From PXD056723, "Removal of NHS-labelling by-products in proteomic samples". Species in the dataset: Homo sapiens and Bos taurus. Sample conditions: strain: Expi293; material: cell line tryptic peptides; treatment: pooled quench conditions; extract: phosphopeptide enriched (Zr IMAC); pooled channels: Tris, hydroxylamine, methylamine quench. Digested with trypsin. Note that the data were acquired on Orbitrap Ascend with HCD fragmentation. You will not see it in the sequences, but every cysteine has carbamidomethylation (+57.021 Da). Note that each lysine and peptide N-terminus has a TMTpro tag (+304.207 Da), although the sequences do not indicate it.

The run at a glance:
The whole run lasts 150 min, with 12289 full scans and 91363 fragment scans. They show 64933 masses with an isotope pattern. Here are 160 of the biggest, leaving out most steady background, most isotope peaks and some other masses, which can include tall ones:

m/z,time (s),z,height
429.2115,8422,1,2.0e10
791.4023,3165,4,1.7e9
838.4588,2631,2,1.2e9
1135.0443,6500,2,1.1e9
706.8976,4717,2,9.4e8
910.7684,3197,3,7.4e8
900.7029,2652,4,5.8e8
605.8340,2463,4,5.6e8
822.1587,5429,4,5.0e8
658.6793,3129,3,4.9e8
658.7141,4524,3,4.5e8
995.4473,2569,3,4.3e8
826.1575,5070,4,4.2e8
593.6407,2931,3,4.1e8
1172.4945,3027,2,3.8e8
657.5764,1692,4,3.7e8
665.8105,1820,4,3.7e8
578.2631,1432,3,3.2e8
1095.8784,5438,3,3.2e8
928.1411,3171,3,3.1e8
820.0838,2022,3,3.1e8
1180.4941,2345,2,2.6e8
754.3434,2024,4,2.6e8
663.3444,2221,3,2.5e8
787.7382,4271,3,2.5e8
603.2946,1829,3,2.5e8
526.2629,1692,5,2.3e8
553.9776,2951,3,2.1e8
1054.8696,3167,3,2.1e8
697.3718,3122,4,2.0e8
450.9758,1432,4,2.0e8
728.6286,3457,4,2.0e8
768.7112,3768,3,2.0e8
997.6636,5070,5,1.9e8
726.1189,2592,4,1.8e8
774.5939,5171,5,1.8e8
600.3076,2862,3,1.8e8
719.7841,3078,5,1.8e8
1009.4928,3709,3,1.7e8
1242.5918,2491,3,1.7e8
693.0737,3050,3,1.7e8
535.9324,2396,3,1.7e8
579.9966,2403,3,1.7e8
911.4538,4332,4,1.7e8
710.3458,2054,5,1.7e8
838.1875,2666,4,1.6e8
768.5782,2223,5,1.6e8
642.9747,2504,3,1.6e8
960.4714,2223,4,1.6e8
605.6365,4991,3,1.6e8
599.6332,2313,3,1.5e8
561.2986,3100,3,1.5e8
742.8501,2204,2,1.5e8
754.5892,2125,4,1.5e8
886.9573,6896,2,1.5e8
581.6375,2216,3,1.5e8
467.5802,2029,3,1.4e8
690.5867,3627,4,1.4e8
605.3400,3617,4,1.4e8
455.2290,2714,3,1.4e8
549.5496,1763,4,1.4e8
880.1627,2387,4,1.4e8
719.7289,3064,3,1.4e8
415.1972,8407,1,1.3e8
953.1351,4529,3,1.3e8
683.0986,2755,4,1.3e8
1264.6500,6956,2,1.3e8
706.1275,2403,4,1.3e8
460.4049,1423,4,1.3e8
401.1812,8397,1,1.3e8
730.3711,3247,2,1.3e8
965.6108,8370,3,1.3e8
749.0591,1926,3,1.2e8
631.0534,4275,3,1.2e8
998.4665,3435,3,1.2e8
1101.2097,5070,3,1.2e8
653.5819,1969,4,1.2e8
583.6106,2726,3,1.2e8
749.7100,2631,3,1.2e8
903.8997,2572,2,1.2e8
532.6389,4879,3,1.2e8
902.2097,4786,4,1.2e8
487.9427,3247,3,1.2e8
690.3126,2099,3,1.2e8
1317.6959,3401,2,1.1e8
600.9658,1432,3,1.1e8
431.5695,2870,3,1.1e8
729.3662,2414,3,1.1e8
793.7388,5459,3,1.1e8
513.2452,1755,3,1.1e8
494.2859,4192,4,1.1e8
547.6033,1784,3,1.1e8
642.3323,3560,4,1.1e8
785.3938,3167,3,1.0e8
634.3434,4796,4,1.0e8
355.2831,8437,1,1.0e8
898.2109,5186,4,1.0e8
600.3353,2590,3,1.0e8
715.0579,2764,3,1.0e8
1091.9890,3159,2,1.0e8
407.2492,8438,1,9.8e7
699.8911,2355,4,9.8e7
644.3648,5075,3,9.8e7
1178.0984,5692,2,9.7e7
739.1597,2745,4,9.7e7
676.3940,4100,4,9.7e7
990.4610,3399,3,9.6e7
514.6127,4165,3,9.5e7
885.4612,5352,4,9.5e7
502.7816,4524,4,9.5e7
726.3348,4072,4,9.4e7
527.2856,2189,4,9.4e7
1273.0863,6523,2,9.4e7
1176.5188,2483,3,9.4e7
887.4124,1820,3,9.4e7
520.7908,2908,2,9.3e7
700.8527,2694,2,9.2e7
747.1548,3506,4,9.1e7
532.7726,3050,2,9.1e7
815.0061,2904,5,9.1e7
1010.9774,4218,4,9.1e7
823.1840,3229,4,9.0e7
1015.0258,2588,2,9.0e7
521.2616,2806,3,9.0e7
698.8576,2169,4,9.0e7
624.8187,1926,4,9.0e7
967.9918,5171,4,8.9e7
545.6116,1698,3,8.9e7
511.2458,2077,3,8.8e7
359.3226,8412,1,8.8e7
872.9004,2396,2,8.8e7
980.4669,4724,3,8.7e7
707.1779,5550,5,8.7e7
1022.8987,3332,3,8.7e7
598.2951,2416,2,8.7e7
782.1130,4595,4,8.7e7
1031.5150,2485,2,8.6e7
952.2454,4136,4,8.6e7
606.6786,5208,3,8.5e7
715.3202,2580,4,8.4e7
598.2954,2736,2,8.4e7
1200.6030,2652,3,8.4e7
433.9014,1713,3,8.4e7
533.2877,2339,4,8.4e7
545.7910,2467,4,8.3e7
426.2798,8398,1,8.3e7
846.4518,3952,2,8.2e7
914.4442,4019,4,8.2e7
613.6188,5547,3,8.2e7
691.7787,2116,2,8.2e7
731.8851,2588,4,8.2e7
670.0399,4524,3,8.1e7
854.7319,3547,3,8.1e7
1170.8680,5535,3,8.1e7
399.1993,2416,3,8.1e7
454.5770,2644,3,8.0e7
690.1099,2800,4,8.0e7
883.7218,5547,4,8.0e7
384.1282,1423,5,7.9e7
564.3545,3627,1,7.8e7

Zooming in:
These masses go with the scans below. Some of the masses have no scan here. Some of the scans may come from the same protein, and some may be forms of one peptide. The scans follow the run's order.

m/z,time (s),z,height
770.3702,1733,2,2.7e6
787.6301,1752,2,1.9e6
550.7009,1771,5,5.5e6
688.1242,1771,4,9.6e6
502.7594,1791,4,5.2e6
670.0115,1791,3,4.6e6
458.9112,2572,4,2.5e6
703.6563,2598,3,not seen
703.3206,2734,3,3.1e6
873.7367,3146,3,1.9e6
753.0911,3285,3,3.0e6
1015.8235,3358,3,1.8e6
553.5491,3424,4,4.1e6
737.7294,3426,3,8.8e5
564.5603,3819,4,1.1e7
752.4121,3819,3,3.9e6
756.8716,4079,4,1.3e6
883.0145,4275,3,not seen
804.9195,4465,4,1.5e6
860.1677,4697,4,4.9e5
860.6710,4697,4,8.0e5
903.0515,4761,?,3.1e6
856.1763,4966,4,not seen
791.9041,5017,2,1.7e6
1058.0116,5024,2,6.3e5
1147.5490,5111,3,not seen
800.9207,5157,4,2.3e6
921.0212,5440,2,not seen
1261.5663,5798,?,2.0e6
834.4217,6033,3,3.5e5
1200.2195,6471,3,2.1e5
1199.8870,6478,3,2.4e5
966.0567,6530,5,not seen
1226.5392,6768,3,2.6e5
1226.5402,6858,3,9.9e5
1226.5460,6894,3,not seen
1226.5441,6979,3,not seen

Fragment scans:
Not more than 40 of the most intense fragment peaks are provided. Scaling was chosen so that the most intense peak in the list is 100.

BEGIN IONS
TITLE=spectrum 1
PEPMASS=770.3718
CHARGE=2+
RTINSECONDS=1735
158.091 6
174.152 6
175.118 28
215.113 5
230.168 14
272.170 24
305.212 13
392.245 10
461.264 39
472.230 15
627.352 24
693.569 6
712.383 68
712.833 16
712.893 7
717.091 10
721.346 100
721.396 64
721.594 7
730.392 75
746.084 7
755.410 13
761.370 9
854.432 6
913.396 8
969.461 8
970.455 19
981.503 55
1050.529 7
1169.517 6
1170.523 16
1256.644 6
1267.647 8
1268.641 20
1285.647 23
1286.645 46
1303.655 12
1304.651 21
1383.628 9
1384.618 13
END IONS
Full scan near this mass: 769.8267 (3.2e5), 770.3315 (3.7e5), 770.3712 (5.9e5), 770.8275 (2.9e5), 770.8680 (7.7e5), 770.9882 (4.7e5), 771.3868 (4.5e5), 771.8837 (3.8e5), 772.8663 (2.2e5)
Call: SS[Phospho]PEQPIGQGR (very strong, 99%)
Protein: Integrator complex subunit 1 (INTS1, Q8N201)
Interpreted peaks: y1-NH3 (158.091), y1 (175.118), y2-NH3 (215.113), cleaved tag (305.212), b1 (392.245), b2-H3PO4 (461.264), y6 (627.352), y7 (755.410), p-H2O++ (761.370), b5 (913.396), y9 (981.503), y10-H3PO4 (1050.529), b10-H3PO4 (1267.647)

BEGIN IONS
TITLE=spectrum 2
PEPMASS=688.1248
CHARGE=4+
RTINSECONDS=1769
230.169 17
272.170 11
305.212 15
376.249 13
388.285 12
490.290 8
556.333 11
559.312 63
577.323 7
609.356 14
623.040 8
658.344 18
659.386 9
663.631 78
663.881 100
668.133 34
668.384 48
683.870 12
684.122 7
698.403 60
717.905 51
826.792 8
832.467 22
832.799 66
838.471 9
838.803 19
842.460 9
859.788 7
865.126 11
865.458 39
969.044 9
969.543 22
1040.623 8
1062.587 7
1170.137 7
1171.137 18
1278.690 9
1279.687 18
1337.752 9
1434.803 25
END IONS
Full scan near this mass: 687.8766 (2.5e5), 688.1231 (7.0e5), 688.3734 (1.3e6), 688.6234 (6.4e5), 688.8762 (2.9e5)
Call: ANS[Phospho]PEKPPEAGAAHKPR (very strong, 99%)
Protein: Leucine-rich repeat and WD repeat-containing protein 1 (LRWD1, Q9UFC0)
Interpreted peaks: y2 (272.170), cleaved tag (305.212), b1 (376.249), b2 (490.290), y8++ (556.333), b3-H3PO4 (559.312), b6-H3PO4++ (609.356), y12+++ (623.040), b6++ (658.344), p-H3PO4++++ (663.631), p-H3PO4++++ isotope (663.881), p-NH3++++ (683.870), p-NH3++++ isotope (684.122), y14+++ (698.403), y11++ (717.905), y7 (1040.623), y10 (1337.752), y11 (1434.803)

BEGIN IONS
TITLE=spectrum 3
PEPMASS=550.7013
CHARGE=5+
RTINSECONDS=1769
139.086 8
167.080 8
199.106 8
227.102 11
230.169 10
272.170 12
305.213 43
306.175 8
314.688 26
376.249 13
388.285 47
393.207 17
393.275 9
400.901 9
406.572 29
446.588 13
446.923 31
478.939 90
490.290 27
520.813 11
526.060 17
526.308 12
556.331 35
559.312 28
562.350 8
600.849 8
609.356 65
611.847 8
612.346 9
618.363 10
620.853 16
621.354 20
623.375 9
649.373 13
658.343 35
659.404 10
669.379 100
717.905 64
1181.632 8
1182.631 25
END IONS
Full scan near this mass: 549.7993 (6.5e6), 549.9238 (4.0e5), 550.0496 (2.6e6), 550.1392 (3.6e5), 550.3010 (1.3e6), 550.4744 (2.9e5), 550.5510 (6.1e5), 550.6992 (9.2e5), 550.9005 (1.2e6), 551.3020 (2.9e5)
The same neutral mass as scan 2, in a different charge state and at about the same time. Shared peaks include that scan's b1, b2, b6++, y2, y8++ and y11++.
Call: ANS[Phospho]PEKPPEAGAAHKPR (very strong, 99%)
Protein: Leucine-rich repeat and WD repeat-containing protein 1 (LRWD1, Q9UFC0)
Interpreted peaks: int(PE-CO) (199.106), int(PE) (227.102), y2 (272.170), cleaved tag (305.213), b1 (376.249), y10+++ (446.588), y11+++ (478.939), b2 (490.290), y7++ (520.813), y8++ (556.331), b3-H3PO4 (559.312), int(EK) (562.350), b6-H3PO4++ (609.356), y9-H2O++ (611.847), y9-H2O++ isotope (612.346), y9++ (620.853), y9++ isotope (621.354), b6++ (658.343), int(PEK) (659.404), y10++ (669.379), y11++ (717.905)

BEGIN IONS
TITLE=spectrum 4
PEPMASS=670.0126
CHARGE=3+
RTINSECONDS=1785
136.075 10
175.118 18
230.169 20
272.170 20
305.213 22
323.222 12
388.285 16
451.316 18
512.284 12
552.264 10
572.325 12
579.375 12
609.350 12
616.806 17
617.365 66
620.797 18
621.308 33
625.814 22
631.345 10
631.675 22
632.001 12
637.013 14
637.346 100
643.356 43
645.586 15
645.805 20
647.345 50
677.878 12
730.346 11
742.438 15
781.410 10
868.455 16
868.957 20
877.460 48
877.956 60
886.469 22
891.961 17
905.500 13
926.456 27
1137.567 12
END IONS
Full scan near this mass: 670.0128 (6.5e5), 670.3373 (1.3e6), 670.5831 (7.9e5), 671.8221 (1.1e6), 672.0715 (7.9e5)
Call: RSS[Phospho]PPGHYYQK (strong, 95%) or RS[Phospho]SPPGHYYQK (very weak, 5%)
The doubt is over which residue is modified.
Protein: OCIA domain-containing protein 1 (OCIAD1, Q9NX40)
Interpreted peaks, assuming the first: Imm-Y (136.075), cleaved tag (305.213), y1 (451.316), b7++ (552.264), y2 (579.375), b3-H3PO4 (617.365), p-H3PO4+++ (637.346), y8++ (647.345), y3 (742.438), y4 (905.500)

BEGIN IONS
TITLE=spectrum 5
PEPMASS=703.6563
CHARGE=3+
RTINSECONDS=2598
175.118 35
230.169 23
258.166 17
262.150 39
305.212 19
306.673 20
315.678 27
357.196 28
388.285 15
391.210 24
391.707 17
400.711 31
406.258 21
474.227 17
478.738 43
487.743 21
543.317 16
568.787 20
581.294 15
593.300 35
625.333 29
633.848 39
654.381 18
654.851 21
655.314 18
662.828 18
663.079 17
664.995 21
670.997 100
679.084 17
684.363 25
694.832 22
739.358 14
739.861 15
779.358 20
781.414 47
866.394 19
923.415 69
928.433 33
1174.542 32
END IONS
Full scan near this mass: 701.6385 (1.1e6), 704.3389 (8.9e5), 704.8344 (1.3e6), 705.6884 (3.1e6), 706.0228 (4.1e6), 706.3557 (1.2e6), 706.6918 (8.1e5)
Call: THS[Phospho]TSSSLGSGESPFSR with an M+1 precursor (weak, 55%) or THST[Phospho]SSSLGSGESPFSR with an M+1 precursor (very weak, 30%) or THSTS[Phospho]SSLGSGESPFSR with an M+1 precursor (very weak, 5%)
The doubt is over which residue is modified.
Protein: Protein NDRG3 (NDRG3, Q9UGV2)
Interpreted peaks, assuming the first: y1 (175.118), y2 (262.150), cleaved tag (305.212), b3-H3PO4++ (306.673), b4-H3PO4++ (357.196), y3-H2O (391.210), b5-H3PO4++ (400.711), b1 (406.258), b7-H3PO4++ (487.743), b2 (543.317), y5 (593.300), y7 (779.358), y8 (866.394), y9 (923.415)

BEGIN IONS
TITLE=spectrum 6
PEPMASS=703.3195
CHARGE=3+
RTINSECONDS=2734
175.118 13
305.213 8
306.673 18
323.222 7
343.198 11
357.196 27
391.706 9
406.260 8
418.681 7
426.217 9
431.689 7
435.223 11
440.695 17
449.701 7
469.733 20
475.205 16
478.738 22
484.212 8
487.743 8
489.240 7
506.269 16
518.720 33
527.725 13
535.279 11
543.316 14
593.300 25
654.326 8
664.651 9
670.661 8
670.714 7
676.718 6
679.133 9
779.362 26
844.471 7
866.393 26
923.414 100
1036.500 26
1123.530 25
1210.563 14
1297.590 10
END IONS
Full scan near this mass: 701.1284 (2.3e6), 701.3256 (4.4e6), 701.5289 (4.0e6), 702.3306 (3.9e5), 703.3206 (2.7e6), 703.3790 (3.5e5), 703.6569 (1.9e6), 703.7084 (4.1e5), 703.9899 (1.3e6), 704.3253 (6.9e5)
Call: THS[Phospho]TSSSLGSGESPFSR (strong, 95%)
Protein: Protein NDRG3 (NDRG3, Q9UGV2)
Interpreted peaks: y1 (175.118), cleaved tag (305.213), b3-H3PO4++ (306.673), b4-H3PO4++ (357.196), b1 (406.260), b5-H2O++ (440.695), b5++ (449.701), b6-H2O++ (484.212), b7-H3PO4++ (487.743), y4-NH3 (489.240), y4 (506.269), b7-H2O++ (527.725), b2 (543.316), y5 (593.300), p-H3PO4+++ (670.661), y7 (779.362), y8 (866.393), y9 (923.414), y10 (1036.500), y11 (1123.530), y12 (1210.563), y13 (1297.590)

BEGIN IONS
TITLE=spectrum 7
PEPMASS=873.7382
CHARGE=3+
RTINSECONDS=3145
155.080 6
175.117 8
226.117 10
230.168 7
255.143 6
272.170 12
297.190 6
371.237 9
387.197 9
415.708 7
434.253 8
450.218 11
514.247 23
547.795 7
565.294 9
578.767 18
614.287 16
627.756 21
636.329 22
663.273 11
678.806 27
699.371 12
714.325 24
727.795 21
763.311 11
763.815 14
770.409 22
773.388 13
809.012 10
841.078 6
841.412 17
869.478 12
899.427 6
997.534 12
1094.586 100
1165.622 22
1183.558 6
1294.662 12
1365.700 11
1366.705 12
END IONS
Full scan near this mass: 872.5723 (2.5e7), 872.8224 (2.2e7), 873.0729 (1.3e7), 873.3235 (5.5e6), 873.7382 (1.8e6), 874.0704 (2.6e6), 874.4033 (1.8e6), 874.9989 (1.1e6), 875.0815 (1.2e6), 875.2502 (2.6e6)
Call: EMAHGS[Phospho]QEAEAPGAVAGAAEVPR (very strong, 99%)
Protein: NudC domain-containing protein 3 (NUDCD3, Q8IVD9)
Interpreted peaks: int(PG) (155.080), y1 (175.117), int(APG) (226.117), y2-NH3 (255.143), y2 (272.170), y3 (371.237), b4++ (387.197), b5++ (415.708), b1 (434.253), b6-H3PO4++ (450.218), b7-H3PO4++ (514.247), y12++ (547.795), b2 (565.294), b8-H3PO4++ (578.767), b9-H3PO4++ (614.287), b8++ (627.756), b3 (636.329), b9++ (663.273), b10-H3PO4++ (678.806), y7 (699.371), b11-H3PO4++ (714.325), b10++ (727.795), b11++ (763.311), b11++ isotope (763.815), y8 (770.409), b4 (773.388), p-H3PO4+++ (841.078), p-H3PO4+++ isotope (841.412), y9 (869.478), b6-H3PO4 (899.427), y11 (997.534), y12 (1094.586), y13 (1165.622), y14 (1294.662), y15 (1365.700), y15 isotope (1366.705)

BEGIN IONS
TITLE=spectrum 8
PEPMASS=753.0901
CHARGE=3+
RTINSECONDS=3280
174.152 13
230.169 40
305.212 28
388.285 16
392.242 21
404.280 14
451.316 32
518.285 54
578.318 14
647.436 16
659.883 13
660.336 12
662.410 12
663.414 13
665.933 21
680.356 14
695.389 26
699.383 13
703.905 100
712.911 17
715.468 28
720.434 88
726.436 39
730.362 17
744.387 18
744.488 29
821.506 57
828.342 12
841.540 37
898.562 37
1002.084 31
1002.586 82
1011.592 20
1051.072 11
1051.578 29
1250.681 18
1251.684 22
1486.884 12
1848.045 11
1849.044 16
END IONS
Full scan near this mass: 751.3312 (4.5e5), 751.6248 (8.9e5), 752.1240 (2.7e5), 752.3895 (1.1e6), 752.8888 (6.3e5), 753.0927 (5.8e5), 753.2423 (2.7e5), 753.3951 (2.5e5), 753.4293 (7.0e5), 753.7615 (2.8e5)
Call: SGS[Phospho]PDVKGPPPVK (very strong, 99%)
Protein: DNA-binding protein SATB2 (SATB2, Q9UPW6)
Interpreted peaks: cleaved tag (305.212), b1 (392.242), y1 (451.316), b3-H3PO4 (518.285), y3 (647.436), b8-H3PO4++ (659.883), y7++ (665.933), b7++ (680.356), y8++ (715.468), p-H3PO4+++ (720.434), b5-H3PO4 (730.362), y4 (744.488), y10++ (821.506), b5 (828.342), y5 (841.540), y6 (898.562)

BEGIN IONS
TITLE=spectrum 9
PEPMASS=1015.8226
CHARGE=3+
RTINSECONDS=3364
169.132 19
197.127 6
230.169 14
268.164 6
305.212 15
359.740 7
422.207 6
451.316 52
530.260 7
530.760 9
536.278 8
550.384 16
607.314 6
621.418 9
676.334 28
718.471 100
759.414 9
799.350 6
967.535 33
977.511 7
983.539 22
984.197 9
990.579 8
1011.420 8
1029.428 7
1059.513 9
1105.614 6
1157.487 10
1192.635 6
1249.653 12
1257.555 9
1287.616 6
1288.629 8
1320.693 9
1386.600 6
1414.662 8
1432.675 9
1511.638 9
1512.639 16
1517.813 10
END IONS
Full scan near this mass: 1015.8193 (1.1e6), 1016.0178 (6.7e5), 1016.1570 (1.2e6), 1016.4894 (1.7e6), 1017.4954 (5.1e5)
Call: ACAS[Phospho]PSAQVEGSPVAGSDGSQPAVK (very strong, 98%)
Protein: Leucine-rich repeat and WD repeat-containing protein 1 (LRWD1, Q9UFC0)
Interpreted peaks: int(PV-CO) (169.132), int(PV) (197.127), int(PVA) (268.164), cleaved tag (305.212), y4++ (359.740), y1 (451.316), b2 (536.278), y2 (550.384), b3 (607.314), y3 (621.418), b4-H3PO4 (676.334), y4 (718.471), y7 (990.579), b7-H2O (1011.420), b7 (1029.428), b8-H3PO4 (1059.513), y8 (1105.614), b8 (1157.487), y9 (1192.635), y10 (1249.653), b10-H3PO4 (1287.616), b10-H3PO4 isotope (1288.629), y11 (1320.693), b12-H2O (1511.638)

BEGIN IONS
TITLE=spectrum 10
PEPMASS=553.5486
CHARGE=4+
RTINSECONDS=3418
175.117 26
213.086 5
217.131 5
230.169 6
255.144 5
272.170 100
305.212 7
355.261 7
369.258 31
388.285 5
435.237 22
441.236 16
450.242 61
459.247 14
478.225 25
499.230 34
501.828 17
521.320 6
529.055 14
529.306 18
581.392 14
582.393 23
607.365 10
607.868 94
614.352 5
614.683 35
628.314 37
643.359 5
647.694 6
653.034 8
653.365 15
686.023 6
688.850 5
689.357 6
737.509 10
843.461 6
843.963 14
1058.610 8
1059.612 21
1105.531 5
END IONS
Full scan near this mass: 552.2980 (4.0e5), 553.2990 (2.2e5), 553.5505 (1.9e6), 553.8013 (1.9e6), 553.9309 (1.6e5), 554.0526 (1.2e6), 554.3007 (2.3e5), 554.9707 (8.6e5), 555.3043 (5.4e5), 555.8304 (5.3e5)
Call: KPPAPDPFARSS[Phospho]PR (moderate, 80%) or KPPAPDPFARS[Phospho]SPR (very weak, 10%)
The doubt is over which residue is modified.
Protein: Rho-associated protein kinase 2 (ROCK2, O75116)
Interpreted peaks, assuming the first: y1 (175.117), int(PD) (213.086), y2-NH3 (255.144), y2 (272.170), cleaved tag (305.212), b1++ (369.258), y8-H3PO4++ (450.242), int(PPAPD) (478.225), y8++ (499.230), b4++ (501.828), p-H3PO4++++ (529.055), p-H3PO4++++ isotope (529.306), b6++ (607.868), y13-H3PO4++ (688.850), y13-H3PO4++ isotope (689.357), b1 (737.509)

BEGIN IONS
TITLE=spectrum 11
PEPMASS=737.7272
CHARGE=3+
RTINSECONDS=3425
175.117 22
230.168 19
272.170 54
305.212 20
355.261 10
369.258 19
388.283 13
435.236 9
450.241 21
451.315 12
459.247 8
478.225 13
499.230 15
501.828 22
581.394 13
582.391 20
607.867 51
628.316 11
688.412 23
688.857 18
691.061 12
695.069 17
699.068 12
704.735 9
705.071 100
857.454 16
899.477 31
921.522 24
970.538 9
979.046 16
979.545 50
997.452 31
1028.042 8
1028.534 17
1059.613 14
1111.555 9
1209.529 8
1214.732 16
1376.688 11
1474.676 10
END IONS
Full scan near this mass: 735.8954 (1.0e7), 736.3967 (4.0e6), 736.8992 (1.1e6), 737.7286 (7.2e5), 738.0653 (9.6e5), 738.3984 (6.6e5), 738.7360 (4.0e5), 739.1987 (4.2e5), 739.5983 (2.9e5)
Call: KPPAPDPFARSS[Phospho]PR (strong, 85%)
Protein: Rho-associated protein kinase 2 (ROCK2, O75116)
Interpreted peaks: y1 (175.117), y2 (272.170), cleaved tag (305.212), b1++ (369.258), y8-H3PO4++ (450.241), int(PPAPD) (478.225), y8++ (499.230), b4++ (501.828), b6++ (607.867), y13-H3PO4++ (688.857), p-H3PO4+++ (705.071), y8-H3PO4 (899.477), b12-H3PO4++ (921.522), y8 (997.452), y10-H3PO4 (1111.555), y10 (1209.529), b6 (1214.732), y13-H3PO4 (1376.688), y13 (1474.676)

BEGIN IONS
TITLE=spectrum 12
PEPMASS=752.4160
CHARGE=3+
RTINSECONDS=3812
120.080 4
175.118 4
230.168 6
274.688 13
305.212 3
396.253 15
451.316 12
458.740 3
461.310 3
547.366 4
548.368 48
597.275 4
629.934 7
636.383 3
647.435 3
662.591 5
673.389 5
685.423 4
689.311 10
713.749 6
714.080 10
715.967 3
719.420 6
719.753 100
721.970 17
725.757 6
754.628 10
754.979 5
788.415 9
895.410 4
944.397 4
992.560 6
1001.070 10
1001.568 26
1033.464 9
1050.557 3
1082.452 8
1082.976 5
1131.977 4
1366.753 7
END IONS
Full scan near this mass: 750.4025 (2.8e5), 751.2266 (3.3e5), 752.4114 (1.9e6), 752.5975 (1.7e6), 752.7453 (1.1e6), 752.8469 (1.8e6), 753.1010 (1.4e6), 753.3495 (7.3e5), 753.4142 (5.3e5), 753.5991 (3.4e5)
Call: RPDDVPLSLS[Phospho]PSKR (moderate, 70%) or RPDDVPLS[Phospho]LSPSKR (very weak, 15%)
The doubt is over which residue is modified.
Protein: Leucine-rich repeat and WD repeat-containing protein 1 (LRWD1, Q9UFC0)
Interpreted peaks, assuming the first: y1 (175.118), cleaved tag (305.212), y4++ (396.253), b1 (461.310), b3 (673.389), y10-H3PO4++ (685.423), p-H3PO4+++ (719.753), b4 (788.415), b10-H3PO4 (1366.753)

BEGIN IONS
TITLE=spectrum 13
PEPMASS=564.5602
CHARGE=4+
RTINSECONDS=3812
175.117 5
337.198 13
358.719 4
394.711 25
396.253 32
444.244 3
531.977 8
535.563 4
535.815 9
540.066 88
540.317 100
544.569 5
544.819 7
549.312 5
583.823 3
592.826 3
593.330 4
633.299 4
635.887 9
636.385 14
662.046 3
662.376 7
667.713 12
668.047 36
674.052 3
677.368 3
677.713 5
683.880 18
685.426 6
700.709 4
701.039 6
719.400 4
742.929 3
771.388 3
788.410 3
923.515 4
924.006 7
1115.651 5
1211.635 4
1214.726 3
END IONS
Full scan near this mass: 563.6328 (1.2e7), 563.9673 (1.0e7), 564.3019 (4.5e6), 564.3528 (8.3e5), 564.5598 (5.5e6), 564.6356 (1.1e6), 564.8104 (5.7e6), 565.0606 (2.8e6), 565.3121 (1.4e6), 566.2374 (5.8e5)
Call: RPDDVPLSLS[Phospho]PSKR (strong, 85%) or RPDDVPLS[Phospho]LSPSKR (very weak, 15%)
The doubt is over which residue is modified.
Protein: Leucine-rich repeat and WD repeat-containing protein 1 (LRWD1, Q9UFC0)
Interpreted peaks, assuming the first: y1 (175.117), b3++ (337.198), b4++ (394.711), y4++ (396.253), b5++ (444.244), p-H3PO4++++ (540.066), p-H3PO4++++ isotope (540.317), b7++ (549.312), b8-H2O++ (583.823), b8++ (592.826), b8++ isotope (593.330), y9-H3PO4++ (635.887), b10-H3PO4++ (683.880), y10-H3PO4++ (685.426), y11-H3PO4++ (742.929), b4-NH3 (771.388), b4 (788.410)

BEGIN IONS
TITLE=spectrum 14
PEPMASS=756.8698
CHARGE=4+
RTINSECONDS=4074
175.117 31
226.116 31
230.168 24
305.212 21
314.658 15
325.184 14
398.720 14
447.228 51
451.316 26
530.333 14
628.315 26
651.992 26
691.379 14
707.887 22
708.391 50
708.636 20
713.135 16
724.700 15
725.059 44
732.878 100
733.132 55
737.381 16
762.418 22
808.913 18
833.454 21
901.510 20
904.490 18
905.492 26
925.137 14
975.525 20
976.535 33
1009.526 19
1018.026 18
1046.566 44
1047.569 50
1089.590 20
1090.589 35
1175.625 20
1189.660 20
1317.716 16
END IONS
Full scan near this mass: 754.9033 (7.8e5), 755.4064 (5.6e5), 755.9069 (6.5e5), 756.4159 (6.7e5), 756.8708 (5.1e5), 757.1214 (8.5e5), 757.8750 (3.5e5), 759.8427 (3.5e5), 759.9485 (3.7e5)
Call: RS[Phospho]PVS[Phospho]PQLQQQHQAAAAAFLQQR (strong, 90%)
Protein: Cytoplasmic polyadenylation element-binding protein 2 (CPEB2, Q7Z5Q1)
Interpreted peaks: y1 (175.117), cleaved tag (305.212), b2++ (314.658), b5-H3PO4++ (447.228), b2-H3PO4 (530.333), y5 (691.379), y6 (762.418), y7 (833.454), y8 (904.490), y9 (975.525), y10 (1046.566), y10 isotope (1047.569)

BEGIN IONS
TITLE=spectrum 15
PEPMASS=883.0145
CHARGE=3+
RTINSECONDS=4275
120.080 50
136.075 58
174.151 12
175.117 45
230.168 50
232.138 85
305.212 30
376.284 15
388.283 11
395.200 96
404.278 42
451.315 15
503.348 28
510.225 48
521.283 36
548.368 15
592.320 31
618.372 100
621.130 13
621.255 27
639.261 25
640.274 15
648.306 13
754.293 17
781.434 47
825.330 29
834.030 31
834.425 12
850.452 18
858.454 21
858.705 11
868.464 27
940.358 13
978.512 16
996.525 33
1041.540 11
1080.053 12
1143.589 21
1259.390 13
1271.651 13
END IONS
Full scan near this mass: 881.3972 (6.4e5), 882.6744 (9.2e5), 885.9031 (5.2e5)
Call: unassigned

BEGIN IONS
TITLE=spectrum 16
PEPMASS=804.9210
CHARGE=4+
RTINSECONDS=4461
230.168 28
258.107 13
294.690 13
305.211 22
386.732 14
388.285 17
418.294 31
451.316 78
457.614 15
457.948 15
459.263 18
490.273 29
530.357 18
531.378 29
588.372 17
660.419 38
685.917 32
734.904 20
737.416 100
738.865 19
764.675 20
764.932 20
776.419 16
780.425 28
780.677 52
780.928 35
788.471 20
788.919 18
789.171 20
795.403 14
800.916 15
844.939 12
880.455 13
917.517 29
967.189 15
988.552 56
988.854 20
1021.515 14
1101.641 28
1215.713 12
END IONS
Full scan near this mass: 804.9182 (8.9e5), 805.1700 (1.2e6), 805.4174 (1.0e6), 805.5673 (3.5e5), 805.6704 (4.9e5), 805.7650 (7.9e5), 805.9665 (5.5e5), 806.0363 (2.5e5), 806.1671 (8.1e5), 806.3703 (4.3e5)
Call: LLEQEALM[Oxidation]EQQDPKS[Phospho]PSHK (strong, 90%) or LLEQEALM[Oxidation]EQQDPKSPS[Phospho]HK (very weak, 10%)
The doubt is over which residue is modified.
Protein: Formin-like protein 2 (FMNL2, Q96PY5)
Interpreted peaks, assuming the first: int(EQ) (258.107), y2++ (294.690), cleaved tag (305.211), y4++ (386.732), b1 (418.294), y1 (451.316), y7+++ (490.273), int(PK) (530.357), b2 (531.378), y2 (588.372), b3 (660.419), y7-H3PO4++ (685.917), y7++ (734.904), p-H3PO4++++ (780.425), p-H3PO4++++ isotope (780.677), p-H3PO4++++ 2nd isotope (780.928), b4 (788.471), p-CH4SO++++ (788.919), p-CH4SO++++ isotope (789.171), b5 (917.517), b6 (988.552), b7 (1101.641)

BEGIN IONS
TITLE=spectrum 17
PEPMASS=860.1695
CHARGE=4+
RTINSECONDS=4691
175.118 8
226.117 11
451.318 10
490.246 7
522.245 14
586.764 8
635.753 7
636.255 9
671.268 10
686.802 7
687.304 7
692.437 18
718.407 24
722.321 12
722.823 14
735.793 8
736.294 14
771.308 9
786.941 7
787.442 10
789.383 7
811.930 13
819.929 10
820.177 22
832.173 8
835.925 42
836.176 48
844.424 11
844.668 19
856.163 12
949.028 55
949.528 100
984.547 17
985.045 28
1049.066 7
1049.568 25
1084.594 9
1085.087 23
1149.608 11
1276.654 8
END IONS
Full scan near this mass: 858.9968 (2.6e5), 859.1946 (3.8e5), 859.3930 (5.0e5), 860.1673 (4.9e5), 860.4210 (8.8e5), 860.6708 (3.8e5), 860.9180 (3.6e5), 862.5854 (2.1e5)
Call: EM[Oxidation]AHGS[Phospho]QEAEAPGAVAGAAEVPREPPILPR (strong, 90%)
Protein: NudC domain-containing protein 3 (NUDCD3, Q8IVD9)
Interpreted peaks: y1 (175.118), int(APG) (226.117), b7-H3PO4++ (522.245), b8-H3PO4++ (586.764), b8++ (635.753), b8++ isotope (636.255), b9++ (671.268), b10-H3PO4++ (686.802), b10-H3PO4++ isotope (687.304), y6 (692.437), b11-H3PO4++ (722.321), b11-H3PO4++ isotope (722.823), b10++ (735.793), b10++ isotope (736.294), b11++ (771.308), y15++ (786.941), y15++ isotope (787.442), b4 (789.383), y19++ (949.028), y19++ isotope (949.528), y20++ (984.547), y20++ isotope (985.045), y21++ (1049.066), y22++ (1084.594)

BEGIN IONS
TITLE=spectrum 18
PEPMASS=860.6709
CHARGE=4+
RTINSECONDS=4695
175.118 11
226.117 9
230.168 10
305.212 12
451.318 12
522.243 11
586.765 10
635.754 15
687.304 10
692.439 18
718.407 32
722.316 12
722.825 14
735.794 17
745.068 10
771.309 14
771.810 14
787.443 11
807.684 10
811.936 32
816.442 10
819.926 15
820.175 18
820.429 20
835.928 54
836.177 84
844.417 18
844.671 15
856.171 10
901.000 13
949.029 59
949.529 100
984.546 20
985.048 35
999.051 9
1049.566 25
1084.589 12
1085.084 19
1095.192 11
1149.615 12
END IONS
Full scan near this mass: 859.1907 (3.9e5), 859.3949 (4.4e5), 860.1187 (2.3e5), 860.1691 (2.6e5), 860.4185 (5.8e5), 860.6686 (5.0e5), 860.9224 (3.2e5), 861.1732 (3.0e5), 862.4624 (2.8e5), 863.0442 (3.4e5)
Call: EM[Oxidation]AHGS[Phospho]QEAEAPGAVAGAAEVPREPPILPR with an M+2 precursor (weak, 60%)
Protein: NudC domain-containing protein 3 (NUDCD3, Q8IVD9), if the peptide is right
Interpreted peaks: y1 (175.118), int(APG) (226.117), cleaved tag (305.212), b7-H3PO4++ (522.243), b8-H3PO4++ (586.765), b8++ (635.754), y6 (692.439), b11-H3PO4++ (722.316), b10++ (735.794), b11++ (771.309), b11++ isotope (771.810), y19++ (949.029), y19++ isotope (949.529), y20++ (984.546), y20++ isotope (985.048), y22++ (1084.589), y22++ isotope (1085.084)

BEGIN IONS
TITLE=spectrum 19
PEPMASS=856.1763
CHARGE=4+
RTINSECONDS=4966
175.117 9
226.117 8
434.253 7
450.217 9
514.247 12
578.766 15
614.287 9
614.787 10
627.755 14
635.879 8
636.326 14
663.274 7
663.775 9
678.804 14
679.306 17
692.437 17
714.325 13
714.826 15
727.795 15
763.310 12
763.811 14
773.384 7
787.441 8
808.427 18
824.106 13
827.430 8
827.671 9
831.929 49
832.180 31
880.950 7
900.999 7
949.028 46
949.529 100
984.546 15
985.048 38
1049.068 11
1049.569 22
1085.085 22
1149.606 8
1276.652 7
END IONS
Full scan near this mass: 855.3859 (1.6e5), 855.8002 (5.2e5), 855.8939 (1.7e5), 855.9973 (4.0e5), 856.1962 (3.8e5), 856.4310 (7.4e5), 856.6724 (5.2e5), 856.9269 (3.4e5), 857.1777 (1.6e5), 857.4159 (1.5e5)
Compared with scan 17, the neutral mass is about 15.97 Da lighter. Recurring here: scan 17's y1, y6, y19++, y20++ and y21++. Shifted by that mass, divided by the ion's charge: that scan's b8++ to 627.755, b9++ to 663.274, b10++ to 727.795, b11++ to 763.310.
Call: EMAHGS[Phospho]QEAEAPGAVAGAAEVPREPPILPR (strong, 90%)
Protein: NudC domain-containing protein 3 (NUDCD3, Q8IVD9)
Interpreted peaks: y1 (175.117), int(APG) (226.117), b1 (434.253), b6-H3PO4++ (450.217), b7-H3PO4++ (514.247), b8-H3PO4++ (578.766), b9-H3PO4++ (614.287), b9-H3PO4++ isotope (614.787), b8++ (627.755), b3 (636.326), b9++ (663.274), b9++ isotope (663.775), b10-H3PO4++ (678.804), b10-H3PO4++ isotope (679.306), y6 (692.437), b11-H3PO4++ (714.325), b11-H3PO4++ isotope (714.826), b10++ (727.795), b11++ (763.310), b11++ isotope (763.811), b4 (773.384), y19++ (949.028), y19++ isotope (949.529), y20++ (984.546), y21++ (1049.068), y21++ isotope (1049.569)

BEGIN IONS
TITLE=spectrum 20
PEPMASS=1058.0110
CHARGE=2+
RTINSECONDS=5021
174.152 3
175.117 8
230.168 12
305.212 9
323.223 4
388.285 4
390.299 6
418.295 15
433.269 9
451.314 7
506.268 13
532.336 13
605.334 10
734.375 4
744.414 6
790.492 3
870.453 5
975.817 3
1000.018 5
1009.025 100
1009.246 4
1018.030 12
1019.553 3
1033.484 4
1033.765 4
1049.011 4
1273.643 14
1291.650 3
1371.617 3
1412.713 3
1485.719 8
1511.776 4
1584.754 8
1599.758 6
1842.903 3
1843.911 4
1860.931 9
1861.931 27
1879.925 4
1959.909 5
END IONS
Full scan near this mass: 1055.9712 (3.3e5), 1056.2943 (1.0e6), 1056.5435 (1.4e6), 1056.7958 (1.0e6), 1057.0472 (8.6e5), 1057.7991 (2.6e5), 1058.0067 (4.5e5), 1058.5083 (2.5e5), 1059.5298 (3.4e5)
Call: INPDGS[Phospho]QSVVEVPYAR (strong, 90%) or INPDGSQS[Phospho]VVEVPYAR (very weak, 10%)
The doubt is over which residue is modified.
Protein: Protein canopy homolog 2 (CNPY2, Q9Y2B0)
Interpreted peaks, assuming the first: y1 (175.117), cleaved tag (305.212), a1 (390.299), b1 (418.295), y4 (506.268), b2 (532.336), y5 (605.334), y6 (734.375), b4 (744.414), b6-H3PO4 (870.453), p-H3PO4++ (1009.025), p-H2O++ (1049.011), y12-H3PO4 (1273.643), y12 (1371.617), b11-H3PO4 (1412.713), y14-H3PO4 (1485.719), b12-H3PO4 (1511.776), y15-H3PO4 (1599.758)

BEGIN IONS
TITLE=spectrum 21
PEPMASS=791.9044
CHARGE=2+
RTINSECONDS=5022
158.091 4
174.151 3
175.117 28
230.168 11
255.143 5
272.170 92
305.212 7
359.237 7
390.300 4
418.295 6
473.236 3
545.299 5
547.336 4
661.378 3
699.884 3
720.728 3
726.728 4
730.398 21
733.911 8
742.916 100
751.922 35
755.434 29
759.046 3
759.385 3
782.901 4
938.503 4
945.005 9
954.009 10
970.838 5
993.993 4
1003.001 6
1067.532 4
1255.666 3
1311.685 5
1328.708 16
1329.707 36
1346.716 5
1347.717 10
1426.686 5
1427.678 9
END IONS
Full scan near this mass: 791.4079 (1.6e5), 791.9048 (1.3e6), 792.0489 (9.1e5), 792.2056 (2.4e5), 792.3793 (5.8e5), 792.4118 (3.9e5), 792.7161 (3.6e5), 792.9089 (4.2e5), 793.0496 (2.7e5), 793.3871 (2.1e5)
Call: LENS[Phospho]PLGEALR (very strong, 99%)
Protein: OCIA domain-containing protein 1 (OCIAD1, Q9NX40)
Interpreted peaks: y1-NH3 (158.091), y1 (175.117), cleaved tag (305.212), y3 (359.237), a1 (390.300), b1 (418.295), y5 (545.299), b2 (547.336), b3 (661.378), b4-H3PO4 (730.398), p-H3PO4++ (742.916), y7 (755.434), p-H2O++ (782.901), y9-H3PO4 (938.503), y10-H3PO4 (1067.532)

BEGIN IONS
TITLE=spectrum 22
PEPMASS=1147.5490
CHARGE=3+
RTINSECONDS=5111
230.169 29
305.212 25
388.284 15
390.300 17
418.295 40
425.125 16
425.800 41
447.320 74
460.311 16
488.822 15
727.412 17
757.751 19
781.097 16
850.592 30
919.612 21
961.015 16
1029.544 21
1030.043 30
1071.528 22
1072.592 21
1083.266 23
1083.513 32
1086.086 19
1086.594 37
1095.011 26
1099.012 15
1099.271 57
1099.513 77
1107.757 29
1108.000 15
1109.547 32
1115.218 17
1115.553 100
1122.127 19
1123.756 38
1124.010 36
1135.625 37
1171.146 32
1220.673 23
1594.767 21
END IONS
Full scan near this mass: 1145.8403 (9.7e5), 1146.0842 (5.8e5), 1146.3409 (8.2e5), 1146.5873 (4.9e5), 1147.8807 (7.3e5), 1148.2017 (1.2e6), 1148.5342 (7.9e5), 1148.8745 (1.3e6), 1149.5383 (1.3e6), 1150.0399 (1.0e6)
Call: ANGAPLGAGGGGSQKTPLFETY[Phospho]SDWDR (very weak, 30%) or ANGAPLGAGGGGSQKTPLFETYS[Phospho]DWDR (very weak, 15%) or T[Phospho]SLRQTESDSDADRPTLNHADHSAK (very weak, 15%) or ANGAPLGAGGGGS[Phospho]QKTPLFETYSDWDR (very weak, 5%)
Protein: Myotubularin-related protein 10 (MTMR10, A0A3Q1M9U6, Bos taurus), if the peptide is right
Interpreted peaks, assuming the first: cleaved tag (305.212)

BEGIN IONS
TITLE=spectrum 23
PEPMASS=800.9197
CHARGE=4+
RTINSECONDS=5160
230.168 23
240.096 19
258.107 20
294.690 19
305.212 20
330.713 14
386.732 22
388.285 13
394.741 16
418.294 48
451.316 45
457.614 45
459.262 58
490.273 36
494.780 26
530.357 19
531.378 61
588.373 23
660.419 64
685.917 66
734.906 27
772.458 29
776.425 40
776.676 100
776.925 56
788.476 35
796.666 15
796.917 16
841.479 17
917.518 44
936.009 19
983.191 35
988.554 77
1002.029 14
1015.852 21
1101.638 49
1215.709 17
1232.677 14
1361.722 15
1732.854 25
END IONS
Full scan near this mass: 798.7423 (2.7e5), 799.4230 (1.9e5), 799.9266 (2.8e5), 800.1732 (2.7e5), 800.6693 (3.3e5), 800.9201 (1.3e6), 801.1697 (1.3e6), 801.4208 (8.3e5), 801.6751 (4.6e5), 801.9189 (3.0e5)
Compared with scan 16, the neutral mass is about 16.01 Da lighter. Recurring here: that scan's b6, b7, y1, y2, y2++, y4++, y7++ and y7+++.
Call: LLEQEALMEQQDPKS[Phospho]PSHK (very strong, 99%)
Protein: Formin-like protein 2 (FMNL2, Q96PY5)
Interpreted peaks: int(EQ-H2O) (240.096), int(EQ) (258.107), y2++ (294.690), cleaved tag (305.212), y4++ (386.732), b1 (418.294), y1 (451.316), y7+++ (490.273), int(PK) (530.357), b2 (531.378), y2 (588.373), b3 (660.419), y7-H3PO4++ (685.917), y7++ (734.906), y4 (772.458), p-H3PO4++++ (776.425), p-H3PO4++++ isotope (776.676), p-H3PO4++++ 2nd isotope (776.925), b4 (788.476), p-NH3++++ (796.666), p-NH3++++ isotope (796.917), y5-H3PO4 (841.479), b5 (917.518), y11-H3PO4++ (936.009), b6 (988.554), b7 (1101.638), b8 (1232.677), b9 (1361.722), b12 (1732.854)

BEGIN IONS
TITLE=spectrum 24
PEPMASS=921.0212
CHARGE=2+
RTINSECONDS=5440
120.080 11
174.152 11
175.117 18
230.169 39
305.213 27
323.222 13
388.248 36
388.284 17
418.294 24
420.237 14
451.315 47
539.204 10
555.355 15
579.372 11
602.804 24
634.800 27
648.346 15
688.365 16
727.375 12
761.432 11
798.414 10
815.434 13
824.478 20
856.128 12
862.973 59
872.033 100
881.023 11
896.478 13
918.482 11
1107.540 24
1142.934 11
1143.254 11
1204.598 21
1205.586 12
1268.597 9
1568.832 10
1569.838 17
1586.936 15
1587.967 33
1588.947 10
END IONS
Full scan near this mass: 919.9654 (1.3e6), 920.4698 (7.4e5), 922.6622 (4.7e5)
Call: LHVS[Phospho]TINLQK (moderate, 70%) or LHVST[Phospho]INLQK (very weak, 15%)
The doubt is over which residue is modified.
Protein: Serine/threonine-protein kinase mTOR (MTOR, P42345)
Interpreted peaks, assuming the first: cleaved tag (305.213), b1 (418.294), y1 (451.315), b2 (555.355), y2 (579.372), p-H3PO4++ (872.033)

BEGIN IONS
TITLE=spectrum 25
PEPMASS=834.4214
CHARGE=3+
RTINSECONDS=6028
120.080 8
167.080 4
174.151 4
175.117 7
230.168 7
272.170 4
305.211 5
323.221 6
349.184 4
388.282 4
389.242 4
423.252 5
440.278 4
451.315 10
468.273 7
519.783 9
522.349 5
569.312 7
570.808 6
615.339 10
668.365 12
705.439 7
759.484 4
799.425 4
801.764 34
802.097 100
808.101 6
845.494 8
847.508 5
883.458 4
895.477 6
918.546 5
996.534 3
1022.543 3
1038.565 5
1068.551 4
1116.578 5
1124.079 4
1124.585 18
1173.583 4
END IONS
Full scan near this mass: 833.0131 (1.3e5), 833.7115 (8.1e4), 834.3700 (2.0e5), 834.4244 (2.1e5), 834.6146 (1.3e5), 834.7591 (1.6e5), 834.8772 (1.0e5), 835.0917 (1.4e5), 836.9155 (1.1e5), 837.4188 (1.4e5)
Call: YFPSSLS[Phospho]PVTPSESLPRPR (weak, 60%) or YFPSS[Phospho]LSPVTPSESLPRPR (very weak, 25%)
The doubt is over which residue is modified.
Protein: CXXC-type zinc finger protein 1 (CXXC1, Q9P0U4)
Interpreted peaks, assuming the first: Imm-F (120.080), y1 (175.117), y2 (272.170), cleaved tag (305.211), a1 (440.278), b1 (468.273), y9++ (519.783), b2 (615.339), y12++ (668.365), b4 (799.425), p-H3PO4+++ (801.764), y9 (1038.565), b7-H3PO4 (1068.551)

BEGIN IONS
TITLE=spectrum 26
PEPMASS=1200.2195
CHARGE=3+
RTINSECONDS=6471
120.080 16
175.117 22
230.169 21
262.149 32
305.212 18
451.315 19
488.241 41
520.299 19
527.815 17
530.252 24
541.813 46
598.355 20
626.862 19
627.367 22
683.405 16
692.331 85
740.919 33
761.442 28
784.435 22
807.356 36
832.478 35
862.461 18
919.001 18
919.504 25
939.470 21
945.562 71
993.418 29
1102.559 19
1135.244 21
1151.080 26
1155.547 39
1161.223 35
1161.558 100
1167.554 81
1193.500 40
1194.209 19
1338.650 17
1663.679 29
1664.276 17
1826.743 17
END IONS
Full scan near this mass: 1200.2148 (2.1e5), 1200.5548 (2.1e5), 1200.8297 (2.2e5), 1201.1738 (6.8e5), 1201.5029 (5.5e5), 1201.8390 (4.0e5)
Call: SQLQALHIGLDSSS[Phospho]IGSGPGDAEADDGFPESR with an M+1 precursor (moderate, 65%) or SQLQALHIGLDSS[Phospho]SIGSGPGDAEADDGFPESR with an M+1 precursor (very weak, 30%)
The doubt is over which residue is modified.
Protein: Rho-associated protein kinase 2 (ROCK2, O75116)
Interpreted peaks, assuming the first: Imm-F (120.080), y1 (175.117), y2 (262.149), cleaved tag (305.212), y4 (488.241), b2 (520.299), b7++ (541.813), b8++ (598.355), b9++ (626.862), b9++ isotope (627.367), b10++ (683.405), y6 (692.331), b11++ (740.919), b4 (761.442), b12++ (784.435), y7 (807.356), b5 (832.478), b14-H3PO4++ (862.461), b15-H3PO4++ (919.001), b15-H3PO4++ isotope (919.504), b6 (945.562), y9 (993.418), y11 (1193.500), p-NH3+++ (1194.209), y17 (1663.679)

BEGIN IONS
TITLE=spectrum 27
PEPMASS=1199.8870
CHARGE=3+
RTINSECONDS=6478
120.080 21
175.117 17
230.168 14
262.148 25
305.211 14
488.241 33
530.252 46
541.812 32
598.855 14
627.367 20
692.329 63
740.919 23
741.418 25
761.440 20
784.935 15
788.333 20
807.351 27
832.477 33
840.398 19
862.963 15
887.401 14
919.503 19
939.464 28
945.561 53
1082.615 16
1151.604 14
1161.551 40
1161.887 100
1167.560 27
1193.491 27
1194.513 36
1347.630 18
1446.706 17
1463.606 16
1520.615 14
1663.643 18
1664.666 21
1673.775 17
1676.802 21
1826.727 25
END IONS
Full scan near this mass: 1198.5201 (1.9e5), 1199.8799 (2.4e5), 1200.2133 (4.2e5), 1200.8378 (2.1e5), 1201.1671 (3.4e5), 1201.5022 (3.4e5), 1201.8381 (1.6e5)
Call: SQLQALHIGLDS[Phospho]SSIGSGPGDAEADDGFPESR (very weak, 25%) or SQLQALHIGLDSSS[Phospho]IGSGPGDAEADDGFPESR (very weak, 25%) or SQLQALHIGLDSS[Phospho]SIGSGPGDAEADDGFPESR (very weak, 25%) or SQLQALHIGLDSSSIGS[Phospho]GPGDAEADDGFPESR (very weak, 10%)
The doubt is over which residue is modified.
Protein: Rho-associated protein kinase 2 (ROCK2, O75116)
Interpreted peaks, assuming the first: Imm-F (120.080), y1 (175.117), y2 (262.148), cleaved tag (305.211), y4 (488.241), b7++ (541.812), y6 (692.329), b11++ (740.919), b11++ isotope (741.418), b4 (761.440), y7 (807.351), b5 (832.477), b6 (945.561), b7 (1082.615), y11 (1193.491)

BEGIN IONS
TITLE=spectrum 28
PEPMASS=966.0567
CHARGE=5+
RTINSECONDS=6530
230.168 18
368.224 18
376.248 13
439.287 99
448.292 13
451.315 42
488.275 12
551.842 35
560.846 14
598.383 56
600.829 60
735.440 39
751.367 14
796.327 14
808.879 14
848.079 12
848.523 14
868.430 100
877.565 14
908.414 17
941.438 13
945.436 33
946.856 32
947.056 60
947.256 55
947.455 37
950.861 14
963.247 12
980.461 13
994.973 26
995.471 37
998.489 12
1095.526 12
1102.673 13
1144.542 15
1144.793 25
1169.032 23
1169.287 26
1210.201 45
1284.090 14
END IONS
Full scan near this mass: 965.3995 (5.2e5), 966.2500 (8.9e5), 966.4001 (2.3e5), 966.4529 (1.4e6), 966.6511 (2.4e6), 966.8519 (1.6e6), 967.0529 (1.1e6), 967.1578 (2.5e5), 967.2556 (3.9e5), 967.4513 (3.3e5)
Call: no confident match

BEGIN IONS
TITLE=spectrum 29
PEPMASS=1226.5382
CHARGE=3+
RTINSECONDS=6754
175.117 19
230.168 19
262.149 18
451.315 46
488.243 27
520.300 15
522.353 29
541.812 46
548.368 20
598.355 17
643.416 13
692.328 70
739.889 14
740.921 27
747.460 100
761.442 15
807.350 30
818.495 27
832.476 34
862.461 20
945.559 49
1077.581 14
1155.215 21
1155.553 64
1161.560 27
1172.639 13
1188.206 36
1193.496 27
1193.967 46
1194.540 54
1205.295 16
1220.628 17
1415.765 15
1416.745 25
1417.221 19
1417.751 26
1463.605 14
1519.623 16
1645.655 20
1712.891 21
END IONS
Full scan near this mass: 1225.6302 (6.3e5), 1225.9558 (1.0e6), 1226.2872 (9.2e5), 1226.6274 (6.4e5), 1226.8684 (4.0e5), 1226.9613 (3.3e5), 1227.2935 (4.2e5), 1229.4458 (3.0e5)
Call: SQLQALHIGLDSSS[Phospho]IGS[Phospho]GPGDAEADDGFPESR (very weak, 35%) or SQLQALHIGLDS[Phospho]SSIGS[Phospho]GPGDAEADDGFPESR (very weak, 35%) or SQLQALHIGLDSS[Phospho]SIGS[Phospho]GPGDAEADDGFPESR (very weak, 25%)
The doubt is over which residue is modified.
Protein: Rho-associated protein kinase 2 (ROCK2, O75116)
Interpreted peaks, assuming the first: y1 (175.117), y2 (262.149), y4 (488.243), b2 (520.300), b7++ (541.812), b8++ (598.355), y6 (692.328), b11++ (740.921), b4 (761.442), y7 (807.350), b5 (832.476), b14-H3PO4++ (862.461), b6 (945.559), y11 (1193.496), y15 (1519.623), y17-H3PO4 (1645.655)

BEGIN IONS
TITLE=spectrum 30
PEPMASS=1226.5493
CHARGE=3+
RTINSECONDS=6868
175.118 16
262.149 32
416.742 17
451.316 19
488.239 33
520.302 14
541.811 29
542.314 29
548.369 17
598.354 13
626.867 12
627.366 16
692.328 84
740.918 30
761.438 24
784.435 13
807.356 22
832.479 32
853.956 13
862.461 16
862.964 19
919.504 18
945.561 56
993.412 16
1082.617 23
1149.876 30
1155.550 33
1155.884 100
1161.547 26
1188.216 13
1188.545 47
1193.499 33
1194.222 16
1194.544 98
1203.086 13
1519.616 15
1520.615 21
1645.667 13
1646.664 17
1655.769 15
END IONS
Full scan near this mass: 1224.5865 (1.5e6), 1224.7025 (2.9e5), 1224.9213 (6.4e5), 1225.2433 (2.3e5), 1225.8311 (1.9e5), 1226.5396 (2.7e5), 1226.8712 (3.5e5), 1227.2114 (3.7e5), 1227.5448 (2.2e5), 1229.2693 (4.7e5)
Call: SQLQALHIGLDSSS[Phospho]IGS[Phospho]GPGDAEADDGFPESR (weak, 60%) or SQLQALHIGLDSS[Phospho]SIGS[Phospho]GPGDAEADDGFPESR (very weak, 30%) or SQLQALHIGLDS[Phospho]SSIGS[Phospho]GPGDAEADDGFPESR (very weak, 5%)
The doubt is over which residue is modified.
Protein: Rho-associated protein kinase 2 (ROCK2, O75116)
Interpreted peaks, assuming the first: y1 (175.118), y2 (262.149), y4 (488.239), b2 (520.302), b7++ (541.811), b7++ isotope (542.314), b8++ (598.354), b9++ (626.867), b9++ isotope (627.366), y6 (692.328), b11++ (740.918), b4 (761.438), b12++ (784.435), y7 (807.356), b5 (832.479), b14-H3PO4++ (862.461), b14-H3PO4++ isotope (862.964), b6 (945.561), y9 (993.412), b7 (1082.617), y11 (1193.499), y15 (1519.616), y15 isotope (1520.615), y17-H3PO4 (1645.667), y17-H3PO4 isotope (1646.664)

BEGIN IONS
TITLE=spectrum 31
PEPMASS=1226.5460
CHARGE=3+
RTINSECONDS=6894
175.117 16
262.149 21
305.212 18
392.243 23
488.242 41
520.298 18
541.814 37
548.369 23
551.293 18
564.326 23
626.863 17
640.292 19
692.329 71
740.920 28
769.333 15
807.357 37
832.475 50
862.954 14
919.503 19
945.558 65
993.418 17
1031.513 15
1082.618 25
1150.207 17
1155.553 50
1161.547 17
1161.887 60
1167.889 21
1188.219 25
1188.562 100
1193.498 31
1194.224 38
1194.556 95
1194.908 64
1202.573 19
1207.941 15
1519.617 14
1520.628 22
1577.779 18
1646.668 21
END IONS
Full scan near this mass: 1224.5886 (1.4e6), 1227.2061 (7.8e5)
Call: SQLQALHIGLDS[Phospho]SSIGS[Phospho]GPGDAEADDGFPESR (very weak, 20%) or SQLQALHIGLDSS[Phospho]SIGS[Phospho]GPGDAEADDGFPESR (very weak, 20%) or SQLQALHIGLDSSS[Phospho]IGS[Phospho]GPGDAEADDGFPESR (very weak, 20%) or SQLQALHIGLDS[Phospho]S[Phospho]SIGSGPGDAEADDGFPESR (very weak, 10%)
The doubt is over which residue is modified.
Protein: Rho-associated protein kinase 2 (ROCK2, O75116), if the peptide is right
Interpreted peaks, assuming the first: y1 (175.117), y2 (262.149), cleaved tag (305.212), b1 (392.243), y4 (488.242), b2 (520.298), b7++ (541.814), b9++ (626.863), y6 (692.329), b11++ (740.920), y7 (807.357), b5 (832.475), b6 (945.558), y9 (993.418), b7 (1082.618), y11 (1193.498), y15 (1519.617), y15 isotope (1520.628)

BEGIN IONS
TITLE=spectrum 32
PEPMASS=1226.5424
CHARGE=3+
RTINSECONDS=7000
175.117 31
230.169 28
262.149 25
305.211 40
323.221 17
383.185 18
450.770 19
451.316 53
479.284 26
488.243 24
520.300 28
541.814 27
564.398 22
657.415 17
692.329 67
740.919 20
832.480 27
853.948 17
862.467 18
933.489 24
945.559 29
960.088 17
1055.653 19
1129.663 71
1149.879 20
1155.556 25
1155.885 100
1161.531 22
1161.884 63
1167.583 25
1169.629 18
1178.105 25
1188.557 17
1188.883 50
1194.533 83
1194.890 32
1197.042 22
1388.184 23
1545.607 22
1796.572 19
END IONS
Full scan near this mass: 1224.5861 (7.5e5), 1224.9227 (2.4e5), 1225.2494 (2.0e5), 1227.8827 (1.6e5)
Call: SQLQALHIGLDSSS[Phospho]IGS[Phospho]GPGDAEADDGFPESR (very weak, 30%) or SQLQALHIGLDS[Phospho]SSIGS[Phospho]GPGDAEADDGFPESR (very weak, 20%) or SQLQALHIGLDSS[Phospho]SIGS[Phospho]GPGDAEADDGFPESR (very weak, 15%) or SQLQALHIGLDS[Phospho]SS[Phospho]IGSGPGDAEADDGFPESR (very weak, 5%)
The doubt is over which residue is modified.
Protein: Rho-associated protein kinase 2 (ROCK2, O75116), if the peptide is right
Interpreted peaks, assuming the first: y1 (175.117), y2 (262.149), cleaved tag (305.211), y4 (488.243), b2 (520.300), b7++ (541.814), y6 (692.329), b11++ (740.919), b5 (832.480), b14-H3PO4++ (862.467), b6 (945.559)

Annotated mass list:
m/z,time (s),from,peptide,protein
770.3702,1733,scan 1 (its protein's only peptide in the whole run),SS[Phospho]PEQPIGQGR,INTS1 (rests on one peptide)
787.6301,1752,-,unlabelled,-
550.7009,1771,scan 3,ANS[Phospho]PEKPPEAGAAHKPR,LRWD1
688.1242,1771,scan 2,ANS[Phospho]PEKPPEAGAAHKPR,LRWD1
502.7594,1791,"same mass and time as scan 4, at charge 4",RSS[Phospho]PPGHYYQK (site uncertain),OCIAD1
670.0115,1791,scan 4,RSS[Phospho]PPGHYYQK (site uncertain),OCIAD1
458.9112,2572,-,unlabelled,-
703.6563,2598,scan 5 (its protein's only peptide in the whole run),THS[Phospho]TSSSLGSGESPFSR with an M+1 precursor (site uncertain),NDRG3 (rests on one peptide)
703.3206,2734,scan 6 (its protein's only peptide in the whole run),THS[Phospho]TSSSLGSGESPFSR,NDRG3 (rests on one peptide)
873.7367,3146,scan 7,EMAHGS[Phospho]QEAEAPGAVAGAAEVPR,NUDCD3
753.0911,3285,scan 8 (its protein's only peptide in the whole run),SGS[Phospho]PDVKGPPPVK,SATB2 (rests on one peptide)
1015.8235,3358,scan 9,ACAS[Phospho]PSAQVEGSPVAGSDGSQPAVK,LRWD1
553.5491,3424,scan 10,KPPAPDPFARSS[Phospho]PR (site uncertain),ROCK2
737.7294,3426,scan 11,KPPAPDPFARSS[Phospho]PR,ROCK2
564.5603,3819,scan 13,RPDDVPLSLS[Phospho]PSKR (site uncertain),LRWD1
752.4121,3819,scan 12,RPDDVPLSLS[Phospho]PSKR (site uncertain),LRWD1
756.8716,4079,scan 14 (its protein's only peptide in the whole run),RS[Phospho]PVS[Phospho]PQLQQQHQAAAAAFLQQR,CPEB2 (rests on one peptide)
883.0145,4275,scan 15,unlabelled,-
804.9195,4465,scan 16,LLEQEALM[Oxidation]EQQDPKS[Phospho]PSHK (site uncertain),FMNL2
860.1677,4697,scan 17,EM[Oxidation]AHGS[Phospho]QEAEAPGAVAGAAEVPREPPILPR,NUDCD3
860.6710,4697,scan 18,EM[Oxidation]AHGS[Phospho]QEAEAPGAVAGAAEVPREPPILPR with an M+2 precursor (uncertain),"NUDCD3, if the peptide is right"
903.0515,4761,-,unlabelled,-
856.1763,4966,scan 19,EMAHGS[Phospho]QEAEAPGAVAGAAEVPREPPILPR,NUDCD3
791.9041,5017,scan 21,LENS[Phospho]PLGEALR,OCIAD1
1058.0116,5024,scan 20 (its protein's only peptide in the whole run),INPDGS[Phospho]QSVVEVPYAR (site uncertain),CNPY2 (rests on one peptide)
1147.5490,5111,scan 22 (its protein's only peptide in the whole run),ANGAPLGAGGGGSQKTPLFETY[Phospho]SDWDR (only a guess),"MTMR10, if the peptide is right (rests on one peptide)"
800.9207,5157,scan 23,LLEQEALMEQQDPKS[Phospho]PSHK,FMNL2
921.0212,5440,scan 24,LHVS[Phospho]TINLQK (site uncertain),MTOR
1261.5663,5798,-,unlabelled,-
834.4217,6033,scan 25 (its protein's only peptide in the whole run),YFPSSLS[Phospho]PVTPSESLPRPR (site uncertain),CXXC1 (rests on one peptide)
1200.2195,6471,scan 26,SQLQALHIGLDSSS[Phospho]IGSGPGDAEADDGFPESR with an M+1 precursor (site uncertain),ROCK2
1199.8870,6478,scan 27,SQLQALHIGLDS[Phospho]SSIGSGPGDAEADDGFPESR (site uncertain),ROCK2
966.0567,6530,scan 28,unlabelled,-
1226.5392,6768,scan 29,SQLQALHIGLDSSS[Phospho]IGS[Phospho]GPGDAEADDGFPESR (site uncertain),ROCK2
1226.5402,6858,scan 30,SQLQALHIGLDSSS[Phospho]IGS[Phospho]GPGDAEADDGFPESR (site uncertain),ROCK2
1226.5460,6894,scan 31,SQLQALHIGLDS[Phospho]SSIGS[Phospho]GPGDAEADDGFPESR (only a guess),"ROCK2, if the peptide is right"
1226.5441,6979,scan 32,SQLQALHIGLDSSS[Phospho]IGS[Phospho]GPGDAEADDGFPESR (only a guess),"ROCK2, if the peptide is right"

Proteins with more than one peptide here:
- Scans 2, 3, 9, 12 and 13: 3 peptides of Leucine-rich repeat and WD repeat-containing protein 1 (LRWD1, Q9UFC0). These scans cover residues 210-226 and 234-272 of its 647 residues.
- Scans 4 and 21: 2 peptides of OCIA domain-containing protein 1 (OCIAD1, Q9NX40). These scans cover residues 105-115 and 121-131 of its 245 residues.
- Scans 7, 17 and 19: 2 peptides of NudC domain-containing protein 3 (NUDCD3, Q8IVD9). These scans cover residues 141-170 of its 361 residues. Scan 18 may belong here too.
- Scans 10, 11, 26, 27, 29 and 30: 2 peptides of Rho-associated protein kinase 2 (ROCK2, O75116). These scans cover residues 1121-1152 and 1351-1364 of its 1388 residues. Scans 31 and 32 may belong here too.